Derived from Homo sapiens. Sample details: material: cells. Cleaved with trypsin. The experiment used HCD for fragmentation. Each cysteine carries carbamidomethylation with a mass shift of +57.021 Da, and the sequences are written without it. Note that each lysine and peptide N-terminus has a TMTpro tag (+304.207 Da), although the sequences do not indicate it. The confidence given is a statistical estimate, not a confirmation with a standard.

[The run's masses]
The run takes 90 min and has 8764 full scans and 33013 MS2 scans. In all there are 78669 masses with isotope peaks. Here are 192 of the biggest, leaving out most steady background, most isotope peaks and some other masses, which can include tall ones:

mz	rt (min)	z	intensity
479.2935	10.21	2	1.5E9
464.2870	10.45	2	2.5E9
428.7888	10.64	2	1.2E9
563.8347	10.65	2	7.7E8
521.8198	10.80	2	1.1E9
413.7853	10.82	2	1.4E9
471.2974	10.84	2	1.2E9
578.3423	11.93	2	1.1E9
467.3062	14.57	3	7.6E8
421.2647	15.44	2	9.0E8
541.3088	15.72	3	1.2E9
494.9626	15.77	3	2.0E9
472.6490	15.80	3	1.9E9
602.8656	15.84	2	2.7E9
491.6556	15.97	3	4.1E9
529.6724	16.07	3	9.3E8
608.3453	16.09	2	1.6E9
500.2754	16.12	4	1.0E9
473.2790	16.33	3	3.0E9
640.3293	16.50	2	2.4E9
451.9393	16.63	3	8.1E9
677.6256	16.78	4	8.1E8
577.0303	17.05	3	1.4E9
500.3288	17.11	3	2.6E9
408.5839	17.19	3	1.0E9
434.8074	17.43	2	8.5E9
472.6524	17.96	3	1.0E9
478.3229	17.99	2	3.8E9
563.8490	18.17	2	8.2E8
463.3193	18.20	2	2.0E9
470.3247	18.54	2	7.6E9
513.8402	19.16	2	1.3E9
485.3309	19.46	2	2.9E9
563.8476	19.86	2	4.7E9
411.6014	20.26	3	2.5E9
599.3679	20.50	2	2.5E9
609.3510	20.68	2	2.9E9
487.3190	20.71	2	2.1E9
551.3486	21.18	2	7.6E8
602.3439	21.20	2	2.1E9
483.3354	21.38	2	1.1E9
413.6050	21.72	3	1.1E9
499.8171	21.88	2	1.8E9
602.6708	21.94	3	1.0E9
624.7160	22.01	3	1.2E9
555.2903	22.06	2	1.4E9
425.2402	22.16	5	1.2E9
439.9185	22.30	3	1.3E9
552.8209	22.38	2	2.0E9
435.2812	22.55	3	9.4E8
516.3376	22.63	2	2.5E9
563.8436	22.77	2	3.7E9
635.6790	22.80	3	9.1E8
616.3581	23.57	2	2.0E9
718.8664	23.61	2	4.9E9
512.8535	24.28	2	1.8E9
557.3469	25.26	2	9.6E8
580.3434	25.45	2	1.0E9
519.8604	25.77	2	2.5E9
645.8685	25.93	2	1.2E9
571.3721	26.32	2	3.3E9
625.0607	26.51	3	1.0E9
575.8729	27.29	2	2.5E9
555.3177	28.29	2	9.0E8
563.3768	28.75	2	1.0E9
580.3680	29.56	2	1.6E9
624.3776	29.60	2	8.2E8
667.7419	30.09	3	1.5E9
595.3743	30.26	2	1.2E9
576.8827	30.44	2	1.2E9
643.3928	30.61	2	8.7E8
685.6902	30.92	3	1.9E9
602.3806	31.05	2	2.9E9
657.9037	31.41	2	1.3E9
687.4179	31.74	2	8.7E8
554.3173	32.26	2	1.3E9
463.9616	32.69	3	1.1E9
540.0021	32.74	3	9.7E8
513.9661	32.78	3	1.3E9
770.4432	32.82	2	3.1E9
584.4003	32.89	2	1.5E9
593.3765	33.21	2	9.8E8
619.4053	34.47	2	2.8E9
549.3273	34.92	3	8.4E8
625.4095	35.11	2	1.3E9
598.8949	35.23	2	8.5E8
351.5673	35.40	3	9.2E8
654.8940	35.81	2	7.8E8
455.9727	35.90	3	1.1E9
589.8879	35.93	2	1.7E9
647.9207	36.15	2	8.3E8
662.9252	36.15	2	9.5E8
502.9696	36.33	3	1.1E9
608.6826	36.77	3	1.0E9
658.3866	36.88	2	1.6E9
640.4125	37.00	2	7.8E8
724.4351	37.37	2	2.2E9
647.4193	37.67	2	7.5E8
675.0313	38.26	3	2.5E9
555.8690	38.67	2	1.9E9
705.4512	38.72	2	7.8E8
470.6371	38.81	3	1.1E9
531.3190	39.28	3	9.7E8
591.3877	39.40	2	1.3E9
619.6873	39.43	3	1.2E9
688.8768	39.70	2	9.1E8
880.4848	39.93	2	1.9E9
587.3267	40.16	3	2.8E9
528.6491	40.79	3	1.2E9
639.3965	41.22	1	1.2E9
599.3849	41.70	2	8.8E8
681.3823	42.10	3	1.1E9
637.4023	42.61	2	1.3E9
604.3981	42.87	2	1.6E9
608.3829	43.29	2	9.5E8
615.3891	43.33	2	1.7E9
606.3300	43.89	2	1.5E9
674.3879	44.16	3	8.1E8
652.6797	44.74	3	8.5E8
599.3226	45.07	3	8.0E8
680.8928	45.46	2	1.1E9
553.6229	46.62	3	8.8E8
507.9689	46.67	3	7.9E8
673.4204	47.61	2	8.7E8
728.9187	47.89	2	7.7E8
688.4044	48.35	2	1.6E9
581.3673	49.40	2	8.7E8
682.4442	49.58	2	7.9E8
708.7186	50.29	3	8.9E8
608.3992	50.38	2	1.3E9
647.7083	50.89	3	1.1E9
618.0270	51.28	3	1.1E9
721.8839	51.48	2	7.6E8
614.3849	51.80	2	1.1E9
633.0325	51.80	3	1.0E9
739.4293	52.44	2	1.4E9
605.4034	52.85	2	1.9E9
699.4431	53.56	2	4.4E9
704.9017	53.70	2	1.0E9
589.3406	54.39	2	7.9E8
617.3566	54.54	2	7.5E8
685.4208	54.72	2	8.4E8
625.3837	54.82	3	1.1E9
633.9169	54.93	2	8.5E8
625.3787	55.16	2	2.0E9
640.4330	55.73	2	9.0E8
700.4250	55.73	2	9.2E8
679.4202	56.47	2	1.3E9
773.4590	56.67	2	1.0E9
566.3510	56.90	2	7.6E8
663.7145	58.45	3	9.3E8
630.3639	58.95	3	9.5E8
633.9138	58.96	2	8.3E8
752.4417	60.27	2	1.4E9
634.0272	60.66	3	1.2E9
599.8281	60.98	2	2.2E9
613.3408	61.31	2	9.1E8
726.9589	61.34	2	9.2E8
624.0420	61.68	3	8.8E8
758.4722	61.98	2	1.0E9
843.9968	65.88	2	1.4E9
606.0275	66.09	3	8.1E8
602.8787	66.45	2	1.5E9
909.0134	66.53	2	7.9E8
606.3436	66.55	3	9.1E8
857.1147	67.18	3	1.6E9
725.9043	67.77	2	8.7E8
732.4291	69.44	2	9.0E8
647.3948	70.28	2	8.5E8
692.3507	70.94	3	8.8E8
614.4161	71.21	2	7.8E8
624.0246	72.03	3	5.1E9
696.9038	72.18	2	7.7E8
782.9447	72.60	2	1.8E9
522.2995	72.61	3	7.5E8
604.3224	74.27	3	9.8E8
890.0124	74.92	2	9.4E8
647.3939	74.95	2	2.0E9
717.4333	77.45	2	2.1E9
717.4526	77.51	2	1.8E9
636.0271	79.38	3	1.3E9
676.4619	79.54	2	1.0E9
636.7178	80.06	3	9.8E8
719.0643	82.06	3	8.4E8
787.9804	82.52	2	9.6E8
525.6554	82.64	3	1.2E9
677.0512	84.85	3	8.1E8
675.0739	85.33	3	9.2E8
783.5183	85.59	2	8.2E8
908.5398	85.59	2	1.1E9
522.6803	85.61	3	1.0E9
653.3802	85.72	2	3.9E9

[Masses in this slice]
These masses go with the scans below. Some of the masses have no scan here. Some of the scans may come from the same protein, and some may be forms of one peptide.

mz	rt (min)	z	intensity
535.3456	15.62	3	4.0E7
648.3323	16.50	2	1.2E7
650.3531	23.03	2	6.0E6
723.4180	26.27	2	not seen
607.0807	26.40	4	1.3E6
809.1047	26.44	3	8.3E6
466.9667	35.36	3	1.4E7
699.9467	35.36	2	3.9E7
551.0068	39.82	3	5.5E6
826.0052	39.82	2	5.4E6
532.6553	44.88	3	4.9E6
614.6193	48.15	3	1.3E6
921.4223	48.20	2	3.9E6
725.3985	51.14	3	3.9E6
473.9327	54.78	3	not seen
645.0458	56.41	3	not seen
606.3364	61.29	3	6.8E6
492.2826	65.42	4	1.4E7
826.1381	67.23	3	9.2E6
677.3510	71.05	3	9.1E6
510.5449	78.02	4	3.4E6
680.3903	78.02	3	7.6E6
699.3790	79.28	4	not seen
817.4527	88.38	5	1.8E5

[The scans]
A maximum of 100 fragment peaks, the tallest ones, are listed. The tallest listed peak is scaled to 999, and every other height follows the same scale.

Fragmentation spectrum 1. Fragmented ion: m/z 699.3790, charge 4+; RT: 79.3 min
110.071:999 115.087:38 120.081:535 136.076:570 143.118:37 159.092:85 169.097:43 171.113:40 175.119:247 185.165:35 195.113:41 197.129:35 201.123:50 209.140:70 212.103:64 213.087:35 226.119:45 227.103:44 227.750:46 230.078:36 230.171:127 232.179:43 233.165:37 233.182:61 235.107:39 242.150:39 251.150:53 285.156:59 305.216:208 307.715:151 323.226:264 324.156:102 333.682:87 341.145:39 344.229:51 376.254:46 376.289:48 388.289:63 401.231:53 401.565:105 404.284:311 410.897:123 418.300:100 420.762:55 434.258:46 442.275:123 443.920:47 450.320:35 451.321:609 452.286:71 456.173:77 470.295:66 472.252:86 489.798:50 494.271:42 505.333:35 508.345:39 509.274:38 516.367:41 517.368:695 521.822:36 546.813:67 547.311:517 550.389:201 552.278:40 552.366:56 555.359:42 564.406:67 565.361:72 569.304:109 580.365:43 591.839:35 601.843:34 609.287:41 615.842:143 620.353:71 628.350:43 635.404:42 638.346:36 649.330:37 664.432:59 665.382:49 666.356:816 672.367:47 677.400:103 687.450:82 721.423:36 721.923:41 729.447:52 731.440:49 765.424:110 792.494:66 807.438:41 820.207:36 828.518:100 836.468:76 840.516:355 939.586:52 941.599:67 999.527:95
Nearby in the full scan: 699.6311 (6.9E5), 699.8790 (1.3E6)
Hits:
1. VLPPEVADGGVVDSGVYAVPPPAER (confidence 90%)
Fragment assignments:
666.356: y6
517.368: b2
136.076: Y immonium
840.516: b5
404.284: b1
175.119: y1
305.216: cleaved tag
765.424: y7
569.304: y5
324.156: internal PPE
999.527: y9
333.682: y6++
472.252: y4
836.468: y8
285.156: y5++
939.586: b6
376.289: a1
609.287: internal PPEVAD
552.278: y5-NH3
649.330: y6-NH3
230.078: internal DGG

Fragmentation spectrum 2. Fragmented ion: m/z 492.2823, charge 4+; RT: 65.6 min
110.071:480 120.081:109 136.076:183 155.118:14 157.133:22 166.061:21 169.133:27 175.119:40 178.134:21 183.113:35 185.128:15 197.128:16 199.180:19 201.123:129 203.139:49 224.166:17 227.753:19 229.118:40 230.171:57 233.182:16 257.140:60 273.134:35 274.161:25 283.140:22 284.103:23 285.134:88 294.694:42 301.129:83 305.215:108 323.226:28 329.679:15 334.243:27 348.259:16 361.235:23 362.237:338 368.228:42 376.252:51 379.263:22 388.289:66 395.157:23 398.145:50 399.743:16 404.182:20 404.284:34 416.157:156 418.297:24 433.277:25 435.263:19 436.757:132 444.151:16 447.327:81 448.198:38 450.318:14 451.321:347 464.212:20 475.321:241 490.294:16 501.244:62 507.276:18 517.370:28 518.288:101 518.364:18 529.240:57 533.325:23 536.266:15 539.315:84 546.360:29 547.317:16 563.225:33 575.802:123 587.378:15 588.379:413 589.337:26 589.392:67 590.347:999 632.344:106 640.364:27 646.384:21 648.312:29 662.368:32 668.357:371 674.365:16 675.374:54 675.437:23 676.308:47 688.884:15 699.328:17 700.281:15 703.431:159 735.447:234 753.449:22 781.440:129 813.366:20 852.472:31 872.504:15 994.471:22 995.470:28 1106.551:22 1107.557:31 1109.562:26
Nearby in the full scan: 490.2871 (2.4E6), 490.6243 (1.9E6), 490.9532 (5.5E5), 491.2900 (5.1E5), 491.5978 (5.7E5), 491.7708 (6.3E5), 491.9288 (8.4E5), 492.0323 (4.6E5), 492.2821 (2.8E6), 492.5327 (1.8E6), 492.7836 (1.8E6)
Hits:
1. GIDILDYHFHK (confidence 99%)
Fragment assignments:
590.347: b3
110.071: H immonium
588.379: y2
451.321: y1
362.237: b1
475.321: b2
735.447: y3
136.076: Y immonium
703.431: b4
416.157: internal DYH
436.757: y4++
201.123: internal ID-CO
575.802: y6++
120.081: F immonium
305.215: cleaved tag
632.344: y7++
518.288: y5++
285.134: internal HF
301.129: internal YH
447.327: a2
257.140: internal HF-CO
529.240: internal LDYH
294.694: y2++
368.228: y3++
229.118: internal ID
448.198: internal YHF
273.134: internal YH-CO
563.225: internal DYHF
334.243: a1
675.437: a4
872.504: y4
688.884: y8++

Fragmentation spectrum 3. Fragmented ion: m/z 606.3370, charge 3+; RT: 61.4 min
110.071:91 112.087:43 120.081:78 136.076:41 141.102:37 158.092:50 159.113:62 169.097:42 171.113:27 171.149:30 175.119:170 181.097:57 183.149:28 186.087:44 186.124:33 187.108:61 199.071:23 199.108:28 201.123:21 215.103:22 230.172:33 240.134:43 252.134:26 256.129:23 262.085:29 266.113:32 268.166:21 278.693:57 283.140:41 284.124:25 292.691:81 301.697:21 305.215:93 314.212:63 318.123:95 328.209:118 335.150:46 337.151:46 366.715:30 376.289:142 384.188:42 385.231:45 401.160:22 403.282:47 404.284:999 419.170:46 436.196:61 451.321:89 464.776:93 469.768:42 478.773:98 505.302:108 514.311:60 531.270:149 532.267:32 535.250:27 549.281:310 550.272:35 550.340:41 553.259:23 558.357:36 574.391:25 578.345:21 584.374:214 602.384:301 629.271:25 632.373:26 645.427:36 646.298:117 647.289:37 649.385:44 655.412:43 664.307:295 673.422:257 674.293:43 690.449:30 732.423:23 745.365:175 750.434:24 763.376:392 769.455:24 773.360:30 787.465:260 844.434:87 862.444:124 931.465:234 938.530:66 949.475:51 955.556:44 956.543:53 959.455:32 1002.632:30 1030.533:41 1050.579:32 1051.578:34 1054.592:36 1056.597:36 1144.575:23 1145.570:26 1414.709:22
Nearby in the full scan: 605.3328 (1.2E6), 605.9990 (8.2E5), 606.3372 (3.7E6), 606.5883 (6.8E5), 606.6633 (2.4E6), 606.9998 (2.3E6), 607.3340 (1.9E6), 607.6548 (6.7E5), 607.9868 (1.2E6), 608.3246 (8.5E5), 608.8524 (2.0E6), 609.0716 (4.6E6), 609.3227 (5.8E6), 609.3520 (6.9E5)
Hits:
1. VPTANVS(-h2o)VVDLTCR (confidence 80%)
Fragment assignments:
404.284: b1
763.376: y6
549.281: y4
602.384: b3
664.307: y5
787.465: b5
673.422: b4
931.465: y8
584.374: b3-H2O
745.365: y6-H2O
175.119: y1
531.270: y4-H2O
376.289: a1
862.444: y7
646.298: y5-H2O
318.123: y2-NH3
305.215: cleaved tag
844.434: y7-H2O
938.530: b7-NH3
187.108: internal VD-CO
436.196: y3
181.097: internal PT-H2O
158.092: y1-NH3
335.150: y2
419.170: y3-NH3
955.556: b7
186.087: internal AN
655.412: b4-H2O
112.087: R-NH3 immonium
384.188: internal PTAN
169.097: internal VS(-h2o)
283.140: internal NVS(-h2o)
1030.533: y9
141.102: internal VS(-h2o)-CO
645.427: a4
262.085: internal TC
199.108: internal PT
171.113: internal PT-CO
1145.570: y10 13C
574.391: a3
769.455: b5-H2O
1144.575: y10
215.103: internal VD
268.166: internal VS(-h2o)V

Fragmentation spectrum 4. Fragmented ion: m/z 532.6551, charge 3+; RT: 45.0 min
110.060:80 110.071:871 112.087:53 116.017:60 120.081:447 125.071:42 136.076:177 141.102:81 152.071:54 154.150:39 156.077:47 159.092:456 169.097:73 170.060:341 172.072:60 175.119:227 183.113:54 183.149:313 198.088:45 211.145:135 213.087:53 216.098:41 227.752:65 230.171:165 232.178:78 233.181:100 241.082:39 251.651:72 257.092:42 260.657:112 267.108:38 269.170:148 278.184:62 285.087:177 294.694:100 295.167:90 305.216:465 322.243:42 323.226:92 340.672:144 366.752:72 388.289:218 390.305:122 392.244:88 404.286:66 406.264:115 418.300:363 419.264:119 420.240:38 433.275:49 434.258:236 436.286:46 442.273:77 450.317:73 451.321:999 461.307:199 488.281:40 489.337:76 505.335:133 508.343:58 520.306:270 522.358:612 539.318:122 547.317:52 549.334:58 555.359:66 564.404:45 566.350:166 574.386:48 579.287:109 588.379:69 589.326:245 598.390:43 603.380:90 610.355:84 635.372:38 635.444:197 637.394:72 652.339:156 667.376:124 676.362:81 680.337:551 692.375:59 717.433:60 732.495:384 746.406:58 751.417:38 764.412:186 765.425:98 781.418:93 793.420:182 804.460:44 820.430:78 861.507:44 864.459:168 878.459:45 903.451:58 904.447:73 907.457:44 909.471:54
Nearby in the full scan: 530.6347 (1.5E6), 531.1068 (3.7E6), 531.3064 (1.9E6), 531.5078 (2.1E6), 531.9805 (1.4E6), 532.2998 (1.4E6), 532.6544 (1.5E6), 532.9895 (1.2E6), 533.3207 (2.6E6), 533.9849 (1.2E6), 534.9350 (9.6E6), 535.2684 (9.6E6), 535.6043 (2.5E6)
Hits:
1. TNCLAPLAK (confidence 99%)
Fragment assignments:
451.321: y1
522.358: y2
680.337: b3
305.216: cleaved tag
732.495: y4
520.306: b2
635.444: y3
793.420: b4
864.459: b5
652.339: a3
505.335: y2-NH3
406.264: b1
765.425: a4
366.752: y4++

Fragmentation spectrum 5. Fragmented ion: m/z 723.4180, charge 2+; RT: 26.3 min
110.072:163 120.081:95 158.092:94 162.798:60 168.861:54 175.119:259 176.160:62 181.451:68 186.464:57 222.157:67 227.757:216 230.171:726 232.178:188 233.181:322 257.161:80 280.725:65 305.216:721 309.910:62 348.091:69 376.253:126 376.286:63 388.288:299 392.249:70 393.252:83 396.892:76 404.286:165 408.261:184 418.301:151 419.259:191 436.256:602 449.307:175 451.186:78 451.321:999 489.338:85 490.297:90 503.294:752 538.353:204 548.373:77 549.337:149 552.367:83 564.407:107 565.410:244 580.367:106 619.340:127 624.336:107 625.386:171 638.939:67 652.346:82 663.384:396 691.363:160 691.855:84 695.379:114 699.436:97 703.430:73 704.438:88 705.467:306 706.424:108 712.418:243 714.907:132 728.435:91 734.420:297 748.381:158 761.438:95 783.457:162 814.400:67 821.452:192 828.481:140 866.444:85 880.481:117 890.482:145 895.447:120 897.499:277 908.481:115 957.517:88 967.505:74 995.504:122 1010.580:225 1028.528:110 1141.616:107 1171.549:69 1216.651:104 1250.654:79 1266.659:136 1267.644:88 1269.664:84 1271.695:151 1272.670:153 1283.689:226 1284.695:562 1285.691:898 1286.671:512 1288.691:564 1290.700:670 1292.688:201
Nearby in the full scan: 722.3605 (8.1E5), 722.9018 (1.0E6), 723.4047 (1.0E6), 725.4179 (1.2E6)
Hits:
1. MLNASSSK (confidence 99%)
Fragment assignments:
451.321: y1
305.216: cleaved tag
436.256: b1
663.384: b3
734.420: b4
897.499: y6
712.418: y4
1010.580: y7
538.353: y2
821.452: b5
408.261: a1
625.386: y3
783.457: y5
549.337: b2
890.482: b6-H2O
714.907: precursor-NH3++
908.481: b6
706.424: a4

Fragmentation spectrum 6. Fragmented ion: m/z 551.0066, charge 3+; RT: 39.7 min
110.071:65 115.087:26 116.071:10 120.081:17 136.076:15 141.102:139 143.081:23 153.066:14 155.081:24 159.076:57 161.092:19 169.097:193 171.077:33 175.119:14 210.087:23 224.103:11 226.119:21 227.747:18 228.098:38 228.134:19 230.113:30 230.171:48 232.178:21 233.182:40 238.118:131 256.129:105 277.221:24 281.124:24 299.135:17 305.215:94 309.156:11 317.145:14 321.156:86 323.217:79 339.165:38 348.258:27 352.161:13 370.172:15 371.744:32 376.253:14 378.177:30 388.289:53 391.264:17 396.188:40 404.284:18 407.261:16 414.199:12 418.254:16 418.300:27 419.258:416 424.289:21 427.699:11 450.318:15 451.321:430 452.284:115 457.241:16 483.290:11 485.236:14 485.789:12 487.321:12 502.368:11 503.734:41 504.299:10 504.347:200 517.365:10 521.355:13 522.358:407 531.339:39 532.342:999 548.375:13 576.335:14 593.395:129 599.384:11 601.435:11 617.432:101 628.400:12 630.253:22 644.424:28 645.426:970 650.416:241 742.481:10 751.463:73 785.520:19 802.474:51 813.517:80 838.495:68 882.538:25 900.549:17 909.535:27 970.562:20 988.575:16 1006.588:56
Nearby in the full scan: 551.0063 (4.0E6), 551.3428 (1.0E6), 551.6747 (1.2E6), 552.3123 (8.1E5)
Hits:
1. NIIPASTGAAK (confidence 99%)
Fragment assignments:
532.342: b2
645.426: b3
451.321: y1
419.258: b1
522.358: y2
650.416: y4
504.347: a2
169.097: internal PA
141.102: internal PA-CO
238.118: internal PAS-H2O
593.395: y3
256.129: internal PAS
617.432: a3
305.215: cleaved tag
813.517: b5
751.463: y5
838.495: y6
159.076: internal AS
1006.588: y8
230.113: internal TGA
909.535: y7
115.087: internal AA-CO
882.538: b6-H2O
143.081: internal AA
785.520: a5
900.549: b6
391.264: a1
988.575: y8-H2O
317.145: internal ASTG
485.236: internal PASTGA
628.400: b3-NH3
414.199: internal PASTG
742.481: b4

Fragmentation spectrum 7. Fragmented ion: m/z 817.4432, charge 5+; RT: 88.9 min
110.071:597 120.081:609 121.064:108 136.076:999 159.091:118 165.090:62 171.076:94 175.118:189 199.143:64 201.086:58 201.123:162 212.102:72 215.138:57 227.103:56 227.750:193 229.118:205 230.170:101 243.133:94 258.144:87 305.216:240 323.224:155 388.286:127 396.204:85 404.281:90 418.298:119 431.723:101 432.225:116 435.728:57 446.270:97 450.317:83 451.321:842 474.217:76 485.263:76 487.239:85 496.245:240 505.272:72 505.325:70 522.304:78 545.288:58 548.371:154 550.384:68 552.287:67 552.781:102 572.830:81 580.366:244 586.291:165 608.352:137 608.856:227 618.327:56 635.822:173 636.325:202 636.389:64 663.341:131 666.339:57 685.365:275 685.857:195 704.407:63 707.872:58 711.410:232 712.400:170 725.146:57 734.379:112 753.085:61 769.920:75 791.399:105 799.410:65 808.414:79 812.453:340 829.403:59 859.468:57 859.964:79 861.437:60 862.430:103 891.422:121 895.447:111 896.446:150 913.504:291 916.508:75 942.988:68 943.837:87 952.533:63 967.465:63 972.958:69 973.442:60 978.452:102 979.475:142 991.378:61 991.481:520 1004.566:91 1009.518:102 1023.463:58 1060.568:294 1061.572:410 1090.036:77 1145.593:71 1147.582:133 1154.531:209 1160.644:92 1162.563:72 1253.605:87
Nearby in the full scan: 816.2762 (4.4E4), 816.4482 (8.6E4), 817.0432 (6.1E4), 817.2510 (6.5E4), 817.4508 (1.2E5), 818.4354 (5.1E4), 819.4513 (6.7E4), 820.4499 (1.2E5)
Hits:
1. WGDAGAEYVVESTGVFTTMEKAGAHLQGGAK with an M+3 precursor (confidence 85%)
Fragment assignments:
136.076: Y immonium
451.321: y1
120.081: F immonium
110.071: H immonium
991.481: b7
305.216: cleaved tag
1154.531: b8
663.341: b3
159.091: W immonium
734.379: b4
791.399: b5
862.430: b6
258.144: internal TGV
1253.605: b9
505.325: y2-NH3
636.389: y4

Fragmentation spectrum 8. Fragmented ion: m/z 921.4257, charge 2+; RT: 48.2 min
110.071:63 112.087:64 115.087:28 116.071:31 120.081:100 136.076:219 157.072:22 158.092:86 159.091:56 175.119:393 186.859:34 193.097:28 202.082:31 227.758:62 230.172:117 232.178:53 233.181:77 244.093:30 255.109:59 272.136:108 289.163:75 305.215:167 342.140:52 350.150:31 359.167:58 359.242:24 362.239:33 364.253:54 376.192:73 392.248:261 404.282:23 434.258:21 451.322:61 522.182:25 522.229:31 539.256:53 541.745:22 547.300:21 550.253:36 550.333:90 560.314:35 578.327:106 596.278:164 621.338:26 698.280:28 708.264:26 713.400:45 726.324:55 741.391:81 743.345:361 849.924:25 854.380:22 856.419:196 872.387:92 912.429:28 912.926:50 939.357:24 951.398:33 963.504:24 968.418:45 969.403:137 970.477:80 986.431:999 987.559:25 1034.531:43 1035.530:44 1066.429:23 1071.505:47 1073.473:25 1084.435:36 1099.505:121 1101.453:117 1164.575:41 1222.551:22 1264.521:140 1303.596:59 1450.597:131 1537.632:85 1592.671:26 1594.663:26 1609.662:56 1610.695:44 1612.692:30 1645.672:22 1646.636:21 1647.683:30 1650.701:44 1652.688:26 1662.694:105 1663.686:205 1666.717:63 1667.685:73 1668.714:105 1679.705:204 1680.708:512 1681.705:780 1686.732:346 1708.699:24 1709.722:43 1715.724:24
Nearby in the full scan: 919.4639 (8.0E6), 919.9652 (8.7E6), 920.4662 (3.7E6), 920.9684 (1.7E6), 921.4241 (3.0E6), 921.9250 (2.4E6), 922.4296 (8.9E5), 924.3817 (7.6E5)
Hits:
1. SWYDNEFGYSNR (confidence 99%)
Fragment assignments:
986.431: y8
175.119: y1
743.345: y6
392.248: b1
136.076: Y immonium
856.419: b4
305.215: cleaved tag
596.278: y5
1264.521: y10
969.403: y8-NH3
1450.597: y11
1099.505: b6
1101.453: y9
272.136: y2-NH3
578.327: b2
120.081: F immonium
872.387: y7
550.333: a2
158.092: y1-NH3
741.391: b3
970.477: b5
289.163: y2
376.192: y3
112.087: R-NH3 immonium
1303.596: b8
359.167: y3-NH3
159.091: W immonium
726.324: y6-NH3
364.253: a1
539.256: y4
912.926: precursor-NH3++
1071.505: a6
713.400: a3
968.418: y8-H2O
1650.701: b11-NH3
1084.435: y9-NH3
560.314: b2-H2O
350.150: internal WY
522.229: y4-NH3
202.082: internal SN
244.093: internal NE
912.429: precursor-H2O++
522.182: internal YDNE
854.380: y7-H2O

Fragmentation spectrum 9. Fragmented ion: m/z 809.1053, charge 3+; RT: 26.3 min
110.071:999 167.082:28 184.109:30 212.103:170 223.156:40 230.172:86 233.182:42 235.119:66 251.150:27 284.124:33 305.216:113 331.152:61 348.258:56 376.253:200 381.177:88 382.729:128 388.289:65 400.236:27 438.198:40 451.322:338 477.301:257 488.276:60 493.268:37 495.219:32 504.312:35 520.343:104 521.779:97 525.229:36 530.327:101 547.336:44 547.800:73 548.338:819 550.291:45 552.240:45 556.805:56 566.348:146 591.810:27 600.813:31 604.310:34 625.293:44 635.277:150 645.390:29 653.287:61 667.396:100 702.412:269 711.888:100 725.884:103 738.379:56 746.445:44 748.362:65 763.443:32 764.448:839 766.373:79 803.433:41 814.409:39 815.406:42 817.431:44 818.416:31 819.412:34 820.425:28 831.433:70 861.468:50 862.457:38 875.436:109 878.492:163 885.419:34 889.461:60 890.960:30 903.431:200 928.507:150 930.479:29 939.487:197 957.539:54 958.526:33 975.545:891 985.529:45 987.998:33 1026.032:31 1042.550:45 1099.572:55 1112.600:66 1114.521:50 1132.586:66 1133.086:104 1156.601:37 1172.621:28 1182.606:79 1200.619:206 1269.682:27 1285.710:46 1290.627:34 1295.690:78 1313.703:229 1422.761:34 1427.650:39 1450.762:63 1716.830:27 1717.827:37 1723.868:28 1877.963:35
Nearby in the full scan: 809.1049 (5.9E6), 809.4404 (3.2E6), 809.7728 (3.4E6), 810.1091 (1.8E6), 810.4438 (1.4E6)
Hits:
1. ATAPGPEGGGTLHPNPTDK (confidence 99%)
Fragment assignments:
110.071: H immonium
975.545: y6
764.448: y4
548.338: b3
451.322: y1
702.412: b5
477.301: b2
1313.703: b12
1200.619: b11
376.253: b1
939.487: y16++
212.103: internal PN
878.492: y5
928.507: b7
566.348: y2
382.729: y4++
305.216: cleaved tag
520.343: a3
725.884: b13++
530.327: b3-H2O
667.396: y3
711.888: y11-H2O++
381.177: internal PGPE
1182.606: b11-H2O
1295.690: b12-H2O
547.800: y7-H2O++
831.433: b15++
1112.600: y7
235.119: internal HP
1450.762: b13
488.276: y6++
348.258: a1
556.805: y7++
1099.572: b10
957.539: y6-H2O
861.468: y5-NH3
1285.710: a12
985.529: b8
1042.550: b9
803.433: precursor-NH3+++
223.156: internal LH-CO
438.198: internal PGPEG
862.457: y14++
525.229: internal PNPTD
1877.963: y16
1422.761: y11-H2O
958.526: y6-NH3
284.124: internal GPE
987.998: b18++
495.219: internal PGPEGG
890.960: y15++
184.109: internal PN-CO
645.390: b4
930.479: b17++
1172.621: a11
251.150: internal LH

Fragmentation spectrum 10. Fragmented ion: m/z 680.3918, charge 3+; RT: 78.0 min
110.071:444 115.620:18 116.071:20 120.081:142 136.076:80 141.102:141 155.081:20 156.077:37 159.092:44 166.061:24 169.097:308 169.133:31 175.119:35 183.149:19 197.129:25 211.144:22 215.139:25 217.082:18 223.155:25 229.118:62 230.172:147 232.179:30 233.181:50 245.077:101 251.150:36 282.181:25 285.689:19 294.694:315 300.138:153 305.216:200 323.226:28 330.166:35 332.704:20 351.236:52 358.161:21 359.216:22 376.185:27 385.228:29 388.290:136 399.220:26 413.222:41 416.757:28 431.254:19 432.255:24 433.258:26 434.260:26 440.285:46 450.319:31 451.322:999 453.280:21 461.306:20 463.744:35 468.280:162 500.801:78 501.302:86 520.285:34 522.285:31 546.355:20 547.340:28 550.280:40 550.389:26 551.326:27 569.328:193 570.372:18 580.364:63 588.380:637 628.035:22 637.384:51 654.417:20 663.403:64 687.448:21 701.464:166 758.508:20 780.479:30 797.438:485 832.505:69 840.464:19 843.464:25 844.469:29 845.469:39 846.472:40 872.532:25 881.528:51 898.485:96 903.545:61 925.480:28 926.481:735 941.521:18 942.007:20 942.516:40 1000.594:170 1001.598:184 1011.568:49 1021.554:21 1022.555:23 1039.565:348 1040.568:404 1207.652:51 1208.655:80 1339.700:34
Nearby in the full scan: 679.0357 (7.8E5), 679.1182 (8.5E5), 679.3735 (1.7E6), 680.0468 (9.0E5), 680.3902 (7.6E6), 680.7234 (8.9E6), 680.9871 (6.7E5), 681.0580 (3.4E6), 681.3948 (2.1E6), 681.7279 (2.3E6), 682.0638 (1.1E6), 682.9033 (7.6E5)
Hits:
1. YTLDELPAMLHK (confidence 99%)
Fragment assignments:
451.322: y1
926.481: b5
588.380: y2
797.438: b4
110.071: H immonium
1040.568: b6 13C
1039.565: b6
294.694: y2++
169.097: internal PA
305.216: cleaved tag
569.328: b2
1001.598: y6 13C
1000.594: y6
701.464: y3
468.280: b1
300.138: internal PAM
141.102: internal PA-CO
245.077: internal DE
898.485: a5
501.302: y6++ 13C
136.076: Y immonium
500.801: y6++
832.505: y4
229.118: internal LD
903.545: y5
351.236: y3++
1207.652: b8
1011.568: a6
440.285: a1
413.222: internal LPAM
550.280: internal PAMLH
251.150: internal LH
330.166: internal TLD
416.757: y4++
282.181: internal LPA
215.139: internal TL
223.155: internal LH-CO
197.129: internal TL-H2O
1022.555: b6-H2O 13C
211.144: internal LP
1021.554: b6-H2O
358.161: internal LDE
654.417: a3
183.149: internal LP-CO
217.082: internal DE-CO
570.372: y2-H2O

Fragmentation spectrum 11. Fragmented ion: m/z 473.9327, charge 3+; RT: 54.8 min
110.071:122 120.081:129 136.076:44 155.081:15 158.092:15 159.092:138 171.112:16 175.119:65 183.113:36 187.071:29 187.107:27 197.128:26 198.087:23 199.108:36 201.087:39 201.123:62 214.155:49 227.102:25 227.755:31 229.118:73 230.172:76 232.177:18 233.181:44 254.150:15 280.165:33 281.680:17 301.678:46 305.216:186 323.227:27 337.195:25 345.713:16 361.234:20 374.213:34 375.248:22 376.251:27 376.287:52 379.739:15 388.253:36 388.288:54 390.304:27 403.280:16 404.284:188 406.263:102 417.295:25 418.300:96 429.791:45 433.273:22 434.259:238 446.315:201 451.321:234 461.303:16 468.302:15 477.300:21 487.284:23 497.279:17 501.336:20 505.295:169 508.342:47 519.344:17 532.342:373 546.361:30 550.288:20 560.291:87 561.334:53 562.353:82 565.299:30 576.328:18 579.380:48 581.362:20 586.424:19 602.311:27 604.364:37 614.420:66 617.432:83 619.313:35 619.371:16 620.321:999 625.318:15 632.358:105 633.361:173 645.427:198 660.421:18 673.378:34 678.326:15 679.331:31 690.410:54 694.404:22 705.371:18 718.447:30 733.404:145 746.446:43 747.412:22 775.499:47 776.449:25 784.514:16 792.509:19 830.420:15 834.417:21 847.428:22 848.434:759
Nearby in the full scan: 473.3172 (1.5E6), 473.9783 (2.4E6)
Hits:
1. AGQWLWAQR (confidence 90%)
Fragment assignments:
305.216: cleaved tag
159.092: W immonium
560.291: y4
175.119: y1
561.334: b3
673.378: y5
374.213: y3
376.251: b1
337.195: y5++
747.412: b4
433.273: b2
158.092: y1-NH3

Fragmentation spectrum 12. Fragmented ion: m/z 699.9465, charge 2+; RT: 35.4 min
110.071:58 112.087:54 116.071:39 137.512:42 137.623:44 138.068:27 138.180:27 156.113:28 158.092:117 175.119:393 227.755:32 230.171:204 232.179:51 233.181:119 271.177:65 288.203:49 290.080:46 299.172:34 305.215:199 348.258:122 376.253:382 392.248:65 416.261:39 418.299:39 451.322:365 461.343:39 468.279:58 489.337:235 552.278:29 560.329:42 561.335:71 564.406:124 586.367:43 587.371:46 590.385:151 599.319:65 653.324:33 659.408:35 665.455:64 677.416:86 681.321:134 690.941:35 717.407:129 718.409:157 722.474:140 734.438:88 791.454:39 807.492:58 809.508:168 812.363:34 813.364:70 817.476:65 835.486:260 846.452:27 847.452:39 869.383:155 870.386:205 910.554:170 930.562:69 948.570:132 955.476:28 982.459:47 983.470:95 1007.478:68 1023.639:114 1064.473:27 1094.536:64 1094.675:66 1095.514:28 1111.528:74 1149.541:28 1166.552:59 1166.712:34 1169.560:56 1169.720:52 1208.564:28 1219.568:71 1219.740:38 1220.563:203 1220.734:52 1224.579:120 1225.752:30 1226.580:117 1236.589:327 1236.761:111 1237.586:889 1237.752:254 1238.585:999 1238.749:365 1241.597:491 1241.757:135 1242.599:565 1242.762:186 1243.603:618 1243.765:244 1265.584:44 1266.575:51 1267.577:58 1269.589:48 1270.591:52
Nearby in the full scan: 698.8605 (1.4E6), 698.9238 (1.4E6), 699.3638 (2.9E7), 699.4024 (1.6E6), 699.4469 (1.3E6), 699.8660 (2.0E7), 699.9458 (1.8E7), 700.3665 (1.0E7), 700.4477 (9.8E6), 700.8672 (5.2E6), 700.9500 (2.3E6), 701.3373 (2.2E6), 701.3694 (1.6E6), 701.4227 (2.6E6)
Hits:
1. ALTSGTIK (confidence 99%)
Fragment assignments:
376.253: b1
451.322: y1
835.486: b6
489.337: b2
305.215: cleaved tag
910.554: y6
809.508: y5
590.385: b3
722.474: y4
948.570: b7
564.406: y2
348.258: a1
1023.639: y7
734.438: b5
677.416: b4
930.562: b7-H2O
817.476: b6-H2O
665.455: y3
807.492: a6
461.343: a2
659.408: b4-H2O
690.941: precursor-H2O++

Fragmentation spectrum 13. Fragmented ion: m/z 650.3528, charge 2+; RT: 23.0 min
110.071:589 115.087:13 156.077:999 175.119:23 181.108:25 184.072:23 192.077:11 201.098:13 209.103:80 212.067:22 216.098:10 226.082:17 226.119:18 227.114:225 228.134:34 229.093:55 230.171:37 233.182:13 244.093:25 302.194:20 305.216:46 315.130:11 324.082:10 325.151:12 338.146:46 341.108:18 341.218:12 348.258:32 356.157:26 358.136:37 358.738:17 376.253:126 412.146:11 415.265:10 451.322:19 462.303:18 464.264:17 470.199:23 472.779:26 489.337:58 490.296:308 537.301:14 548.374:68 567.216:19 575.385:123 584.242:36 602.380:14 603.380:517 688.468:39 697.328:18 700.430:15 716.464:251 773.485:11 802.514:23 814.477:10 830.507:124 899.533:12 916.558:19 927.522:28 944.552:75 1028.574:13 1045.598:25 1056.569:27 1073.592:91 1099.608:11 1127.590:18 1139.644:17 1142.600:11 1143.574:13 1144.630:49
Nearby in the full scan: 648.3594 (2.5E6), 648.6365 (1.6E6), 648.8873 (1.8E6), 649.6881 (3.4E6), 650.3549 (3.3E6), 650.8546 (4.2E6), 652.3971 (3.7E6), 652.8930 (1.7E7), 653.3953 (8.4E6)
Hits:
1. ANLLNNEAH (confidence 99%)
Fragment assignments:
156.077: y1
110.071: H immonium
603.380: b3
490.296: b2
716.464: b4
227.114: y2
376.253: b1
830.507: b5
575.385: a3
1073.592: b7
209.103: y2-H2O
944.552: b6
229.093: internal NN
1144.630: b8
338.146: y3-H2O
305.216: cleaved tag
688.468: a4
358.136: internal NNE
584.242: y5
228.134: internal NL
348.258: a1
927.522: b6-NH3
1056.569: b7-NH3
356.157: y3
244.093: internal NE
1045.598: a7
470.199: y4
802.514: a5
567.216: y5-NH3
916.558: a6
462.303: a2
697.328: y6
226.082: internal NE-H2O
201.098: internal NN-CO
341.218: internal NLL
315.130: internal NEA
216.098: internal NE-CO

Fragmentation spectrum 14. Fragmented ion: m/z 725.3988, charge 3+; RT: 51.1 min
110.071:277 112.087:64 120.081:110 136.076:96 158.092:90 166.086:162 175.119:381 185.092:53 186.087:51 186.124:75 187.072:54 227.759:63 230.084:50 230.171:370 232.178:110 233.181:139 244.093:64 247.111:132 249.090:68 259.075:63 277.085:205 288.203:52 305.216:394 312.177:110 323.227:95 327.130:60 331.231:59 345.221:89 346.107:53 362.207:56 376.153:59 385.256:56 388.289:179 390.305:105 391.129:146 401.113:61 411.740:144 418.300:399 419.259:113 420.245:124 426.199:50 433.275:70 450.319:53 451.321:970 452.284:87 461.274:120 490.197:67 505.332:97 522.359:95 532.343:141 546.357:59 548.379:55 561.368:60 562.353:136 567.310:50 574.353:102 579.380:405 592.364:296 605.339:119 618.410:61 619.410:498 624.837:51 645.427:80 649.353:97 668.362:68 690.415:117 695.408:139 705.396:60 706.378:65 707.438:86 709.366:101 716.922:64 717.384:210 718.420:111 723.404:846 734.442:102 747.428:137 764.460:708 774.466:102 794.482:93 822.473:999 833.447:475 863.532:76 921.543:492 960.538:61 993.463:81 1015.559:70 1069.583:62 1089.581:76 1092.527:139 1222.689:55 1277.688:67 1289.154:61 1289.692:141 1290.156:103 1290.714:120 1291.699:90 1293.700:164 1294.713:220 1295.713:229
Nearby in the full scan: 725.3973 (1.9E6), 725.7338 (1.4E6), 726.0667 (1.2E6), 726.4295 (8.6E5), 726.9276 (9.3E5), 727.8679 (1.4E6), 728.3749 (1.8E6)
Hits:
1. ISSMVVM(ox)ENVGQQK (confidence 99%)
Fragment assignments:
822.473: b5
451.321: y1
723.404: b4
764.460: y4
921.543: b6
579.380: y2
418.300: b1
305.216: cleaved tag
592.364: b3
277.085: internal M(ox)E
391.129: internal M(ox)EN
695.408: a4
747.428: y4-NH3
562.353: y2-NH3
247.111: internal VM(ox)
690.415: y3-NH3
390.305: a1
574.353: b3-H2O
505.332: b2
794.482: a5
158.092: internal GQ-CO
707.438: y3
1089.581: y7-NH3
863.532: y5
249.090: internal M(ox)E-CO
490.197: internal VM(ox)EN
244.093: internal EN
259.075: internal M(ox)E-H2O
960.538: y6-NH3
561.368: y2-H2O
705.396: b4-H2O
376.153: internal VM(ox)E
186.087: internal GQ

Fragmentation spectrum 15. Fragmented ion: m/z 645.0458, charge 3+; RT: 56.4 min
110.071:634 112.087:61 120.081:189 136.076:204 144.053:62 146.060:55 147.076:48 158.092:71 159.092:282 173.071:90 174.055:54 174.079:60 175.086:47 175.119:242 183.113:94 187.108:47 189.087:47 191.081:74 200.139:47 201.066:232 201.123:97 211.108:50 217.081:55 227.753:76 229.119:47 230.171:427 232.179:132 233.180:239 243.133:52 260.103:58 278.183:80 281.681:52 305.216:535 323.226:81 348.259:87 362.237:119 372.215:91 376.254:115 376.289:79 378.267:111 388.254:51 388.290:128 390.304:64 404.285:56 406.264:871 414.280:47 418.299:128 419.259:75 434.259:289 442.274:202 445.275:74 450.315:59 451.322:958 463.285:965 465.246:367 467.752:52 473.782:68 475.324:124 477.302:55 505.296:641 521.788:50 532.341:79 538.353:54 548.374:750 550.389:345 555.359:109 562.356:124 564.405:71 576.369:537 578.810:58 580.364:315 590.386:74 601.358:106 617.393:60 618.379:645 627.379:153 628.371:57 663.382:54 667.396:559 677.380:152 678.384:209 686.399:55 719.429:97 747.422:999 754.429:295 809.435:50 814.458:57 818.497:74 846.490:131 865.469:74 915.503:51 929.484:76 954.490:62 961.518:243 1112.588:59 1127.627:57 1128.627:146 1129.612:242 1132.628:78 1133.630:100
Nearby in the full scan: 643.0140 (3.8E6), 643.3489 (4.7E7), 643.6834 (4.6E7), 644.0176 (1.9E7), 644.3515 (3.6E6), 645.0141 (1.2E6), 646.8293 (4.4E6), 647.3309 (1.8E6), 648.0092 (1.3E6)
Hits:
1. HLMGADLNNIVK (confidence 99%)
Fragment assignments:
451.322: y1
110.071: H immonium
305.216: cleaved tag
465.246: b6++
550.389: y2
442.274: b1
555.359: b2
372.215: b4++
278.183: b2++
929.484: b6
578.810: b8++
814.458: b5
686.399: b3
521.788: b7++
414.280: a1

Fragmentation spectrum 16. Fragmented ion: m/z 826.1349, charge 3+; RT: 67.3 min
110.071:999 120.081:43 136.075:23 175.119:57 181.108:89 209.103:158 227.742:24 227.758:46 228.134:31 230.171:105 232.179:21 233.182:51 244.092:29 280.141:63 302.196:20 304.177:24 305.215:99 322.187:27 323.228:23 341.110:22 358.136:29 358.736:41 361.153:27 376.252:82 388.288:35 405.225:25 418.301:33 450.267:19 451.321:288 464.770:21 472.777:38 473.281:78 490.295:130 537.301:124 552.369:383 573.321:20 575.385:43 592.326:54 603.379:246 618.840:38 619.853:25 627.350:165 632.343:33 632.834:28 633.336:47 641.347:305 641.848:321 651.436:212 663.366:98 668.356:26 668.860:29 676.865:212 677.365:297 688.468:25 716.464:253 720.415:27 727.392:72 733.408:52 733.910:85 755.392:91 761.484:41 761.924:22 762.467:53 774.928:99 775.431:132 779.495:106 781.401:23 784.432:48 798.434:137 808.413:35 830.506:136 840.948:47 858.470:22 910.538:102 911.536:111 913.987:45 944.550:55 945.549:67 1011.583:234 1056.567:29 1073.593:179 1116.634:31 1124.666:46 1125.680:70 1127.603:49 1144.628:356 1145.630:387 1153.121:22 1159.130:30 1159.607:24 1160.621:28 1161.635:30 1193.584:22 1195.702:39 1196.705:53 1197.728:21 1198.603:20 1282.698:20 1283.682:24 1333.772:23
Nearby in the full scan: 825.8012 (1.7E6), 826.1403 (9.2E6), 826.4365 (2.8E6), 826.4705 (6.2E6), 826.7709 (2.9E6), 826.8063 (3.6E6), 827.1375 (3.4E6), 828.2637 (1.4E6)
Compared with scan 13, this peptide measures about 1176.69 Da heavier. Shared peaks include that scan's b1, b2, b3, b4, b5, b6, b7 and b8.
Hits:
1. ANLLNNEAHAITMQVTK (confidence 99%)
Fragment assignments:
110.071: H immonium
1145.630: b8 13C
552.369: y2
1144.628: b8
641.848: b9++ 13C
641.347: b9++
677.365: b10++ 13C
451.321: y1
716.464: b4
603.379: b3
1011.583: y6
676.865: b10++
651.436: y3
1073.593: b7
209.103: internal AH
830.506: b5
775.431: b12-H2O++ 13C
490.295: b2
911.536: y5 13C
779.495: y4
910.538: y5
305.215: cleaved tag
774.928: b12-H2O++
181.108: internal AH-CO
733.910: b11++ 13C
376.252: b1
280.141: internal AHA
944.550: b6
1196.705: y8 13C
762.467: y4-NH3
733.408: b11++
1127.603: b8-NH3
1124.666: y7
575.385: a3
761.484: y4-H2O
1195.702: y8
632.343: b9-H2O++
1116.634: a8
228.134: internal NL
244.092: internal NE
358.136: internal NNE
668.860: b10-NH3++ 13C
1056.567: b7-NH3
632.834: b9-NH3++
361.153: internal TMQ
322.187: internal HAI
668.356: b10-NH3++
688.468: a4

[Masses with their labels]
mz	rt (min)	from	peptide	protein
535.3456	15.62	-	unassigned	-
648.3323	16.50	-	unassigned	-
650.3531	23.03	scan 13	ANLLNNEAH	RECQL
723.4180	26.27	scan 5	MLNASSSK	RECQL
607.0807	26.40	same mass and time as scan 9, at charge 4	ATAPGPEGGGTLHPNPTDK	BCAR1
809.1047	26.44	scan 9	ATAPGPEGGGTLHPNPTDK	BCAR1
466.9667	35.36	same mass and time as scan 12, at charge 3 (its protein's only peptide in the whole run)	ALTSGTIK	ELOC (rests on one peptide)
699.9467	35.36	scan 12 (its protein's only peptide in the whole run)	ALTSGTIK	ELOC (rests on one peptide)
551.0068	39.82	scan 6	NIIPASTGAAK	GAPDH (or a close relative)
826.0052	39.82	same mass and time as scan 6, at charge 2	NIIPASTGAAK	GAPDH (or a close relative)
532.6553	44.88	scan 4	TNCLAPLAK	GAPDH (or a close relative)
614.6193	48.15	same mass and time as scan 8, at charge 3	SWYDNEFGYSNR	GAPDH
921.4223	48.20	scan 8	SWYDNEFGYSNR	GAPDH
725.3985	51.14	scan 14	ISSMVVM(ox)ENVGQQK	RECQL
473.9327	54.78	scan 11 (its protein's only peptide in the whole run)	AGQWLWAQR	IRF3 (rests on one peptide)
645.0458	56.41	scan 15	HLMGADLNNIVK	MAPK14
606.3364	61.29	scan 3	VPTANVS(-h2o)VVDLTCR (uncertain)	GAPDH, if the peptide is right
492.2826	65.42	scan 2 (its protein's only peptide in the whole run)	GIDILDYHFHK	STON1 (rests on one peptide)
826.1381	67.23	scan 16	ANLLNNEAHAITMQVTK	RECQL
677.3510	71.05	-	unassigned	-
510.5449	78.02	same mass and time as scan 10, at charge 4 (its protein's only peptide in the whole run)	YTLDELPAMLHK	KDM5C (rests on one peptide)
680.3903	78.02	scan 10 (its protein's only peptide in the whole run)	YTLDELPAMLHK	KDM5C (rests on one peptide)
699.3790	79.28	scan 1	VLPPEVADGGVVDSGVYAVPPPAER	BCAR1
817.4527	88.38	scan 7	WGDAGAEYVVESTGVFTTMEKAGAHLQGGAK with an M+3 precursor	GAPDH

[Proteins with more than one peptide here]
- Scans 1 and 9: 2 peptides of Breast cancer anti-estrogen resistance protein 1 (BCAR1, P56945). These scans cover residues 394-418 and 610-628 of its 870 residues.
- Scans 4, 6, 7 and 8: 4 peptides of Glyceraldehyde-3-phosphate dehydrogenase (GAPDH, P04406). These scans cover residues 87-117, 154-162, 205-215 and 312-323 of its 335 residues. 2 of the peptides could also come from a close relative. Scan 3 may belong here too.
- Scans 5, 13, 14 and 16: 4 peptides of ATP-dependent DNA helicase Q1 (RECQL, P46063). These scans cover residues 160-167, 426-439 and 576-592 of its 649 residues.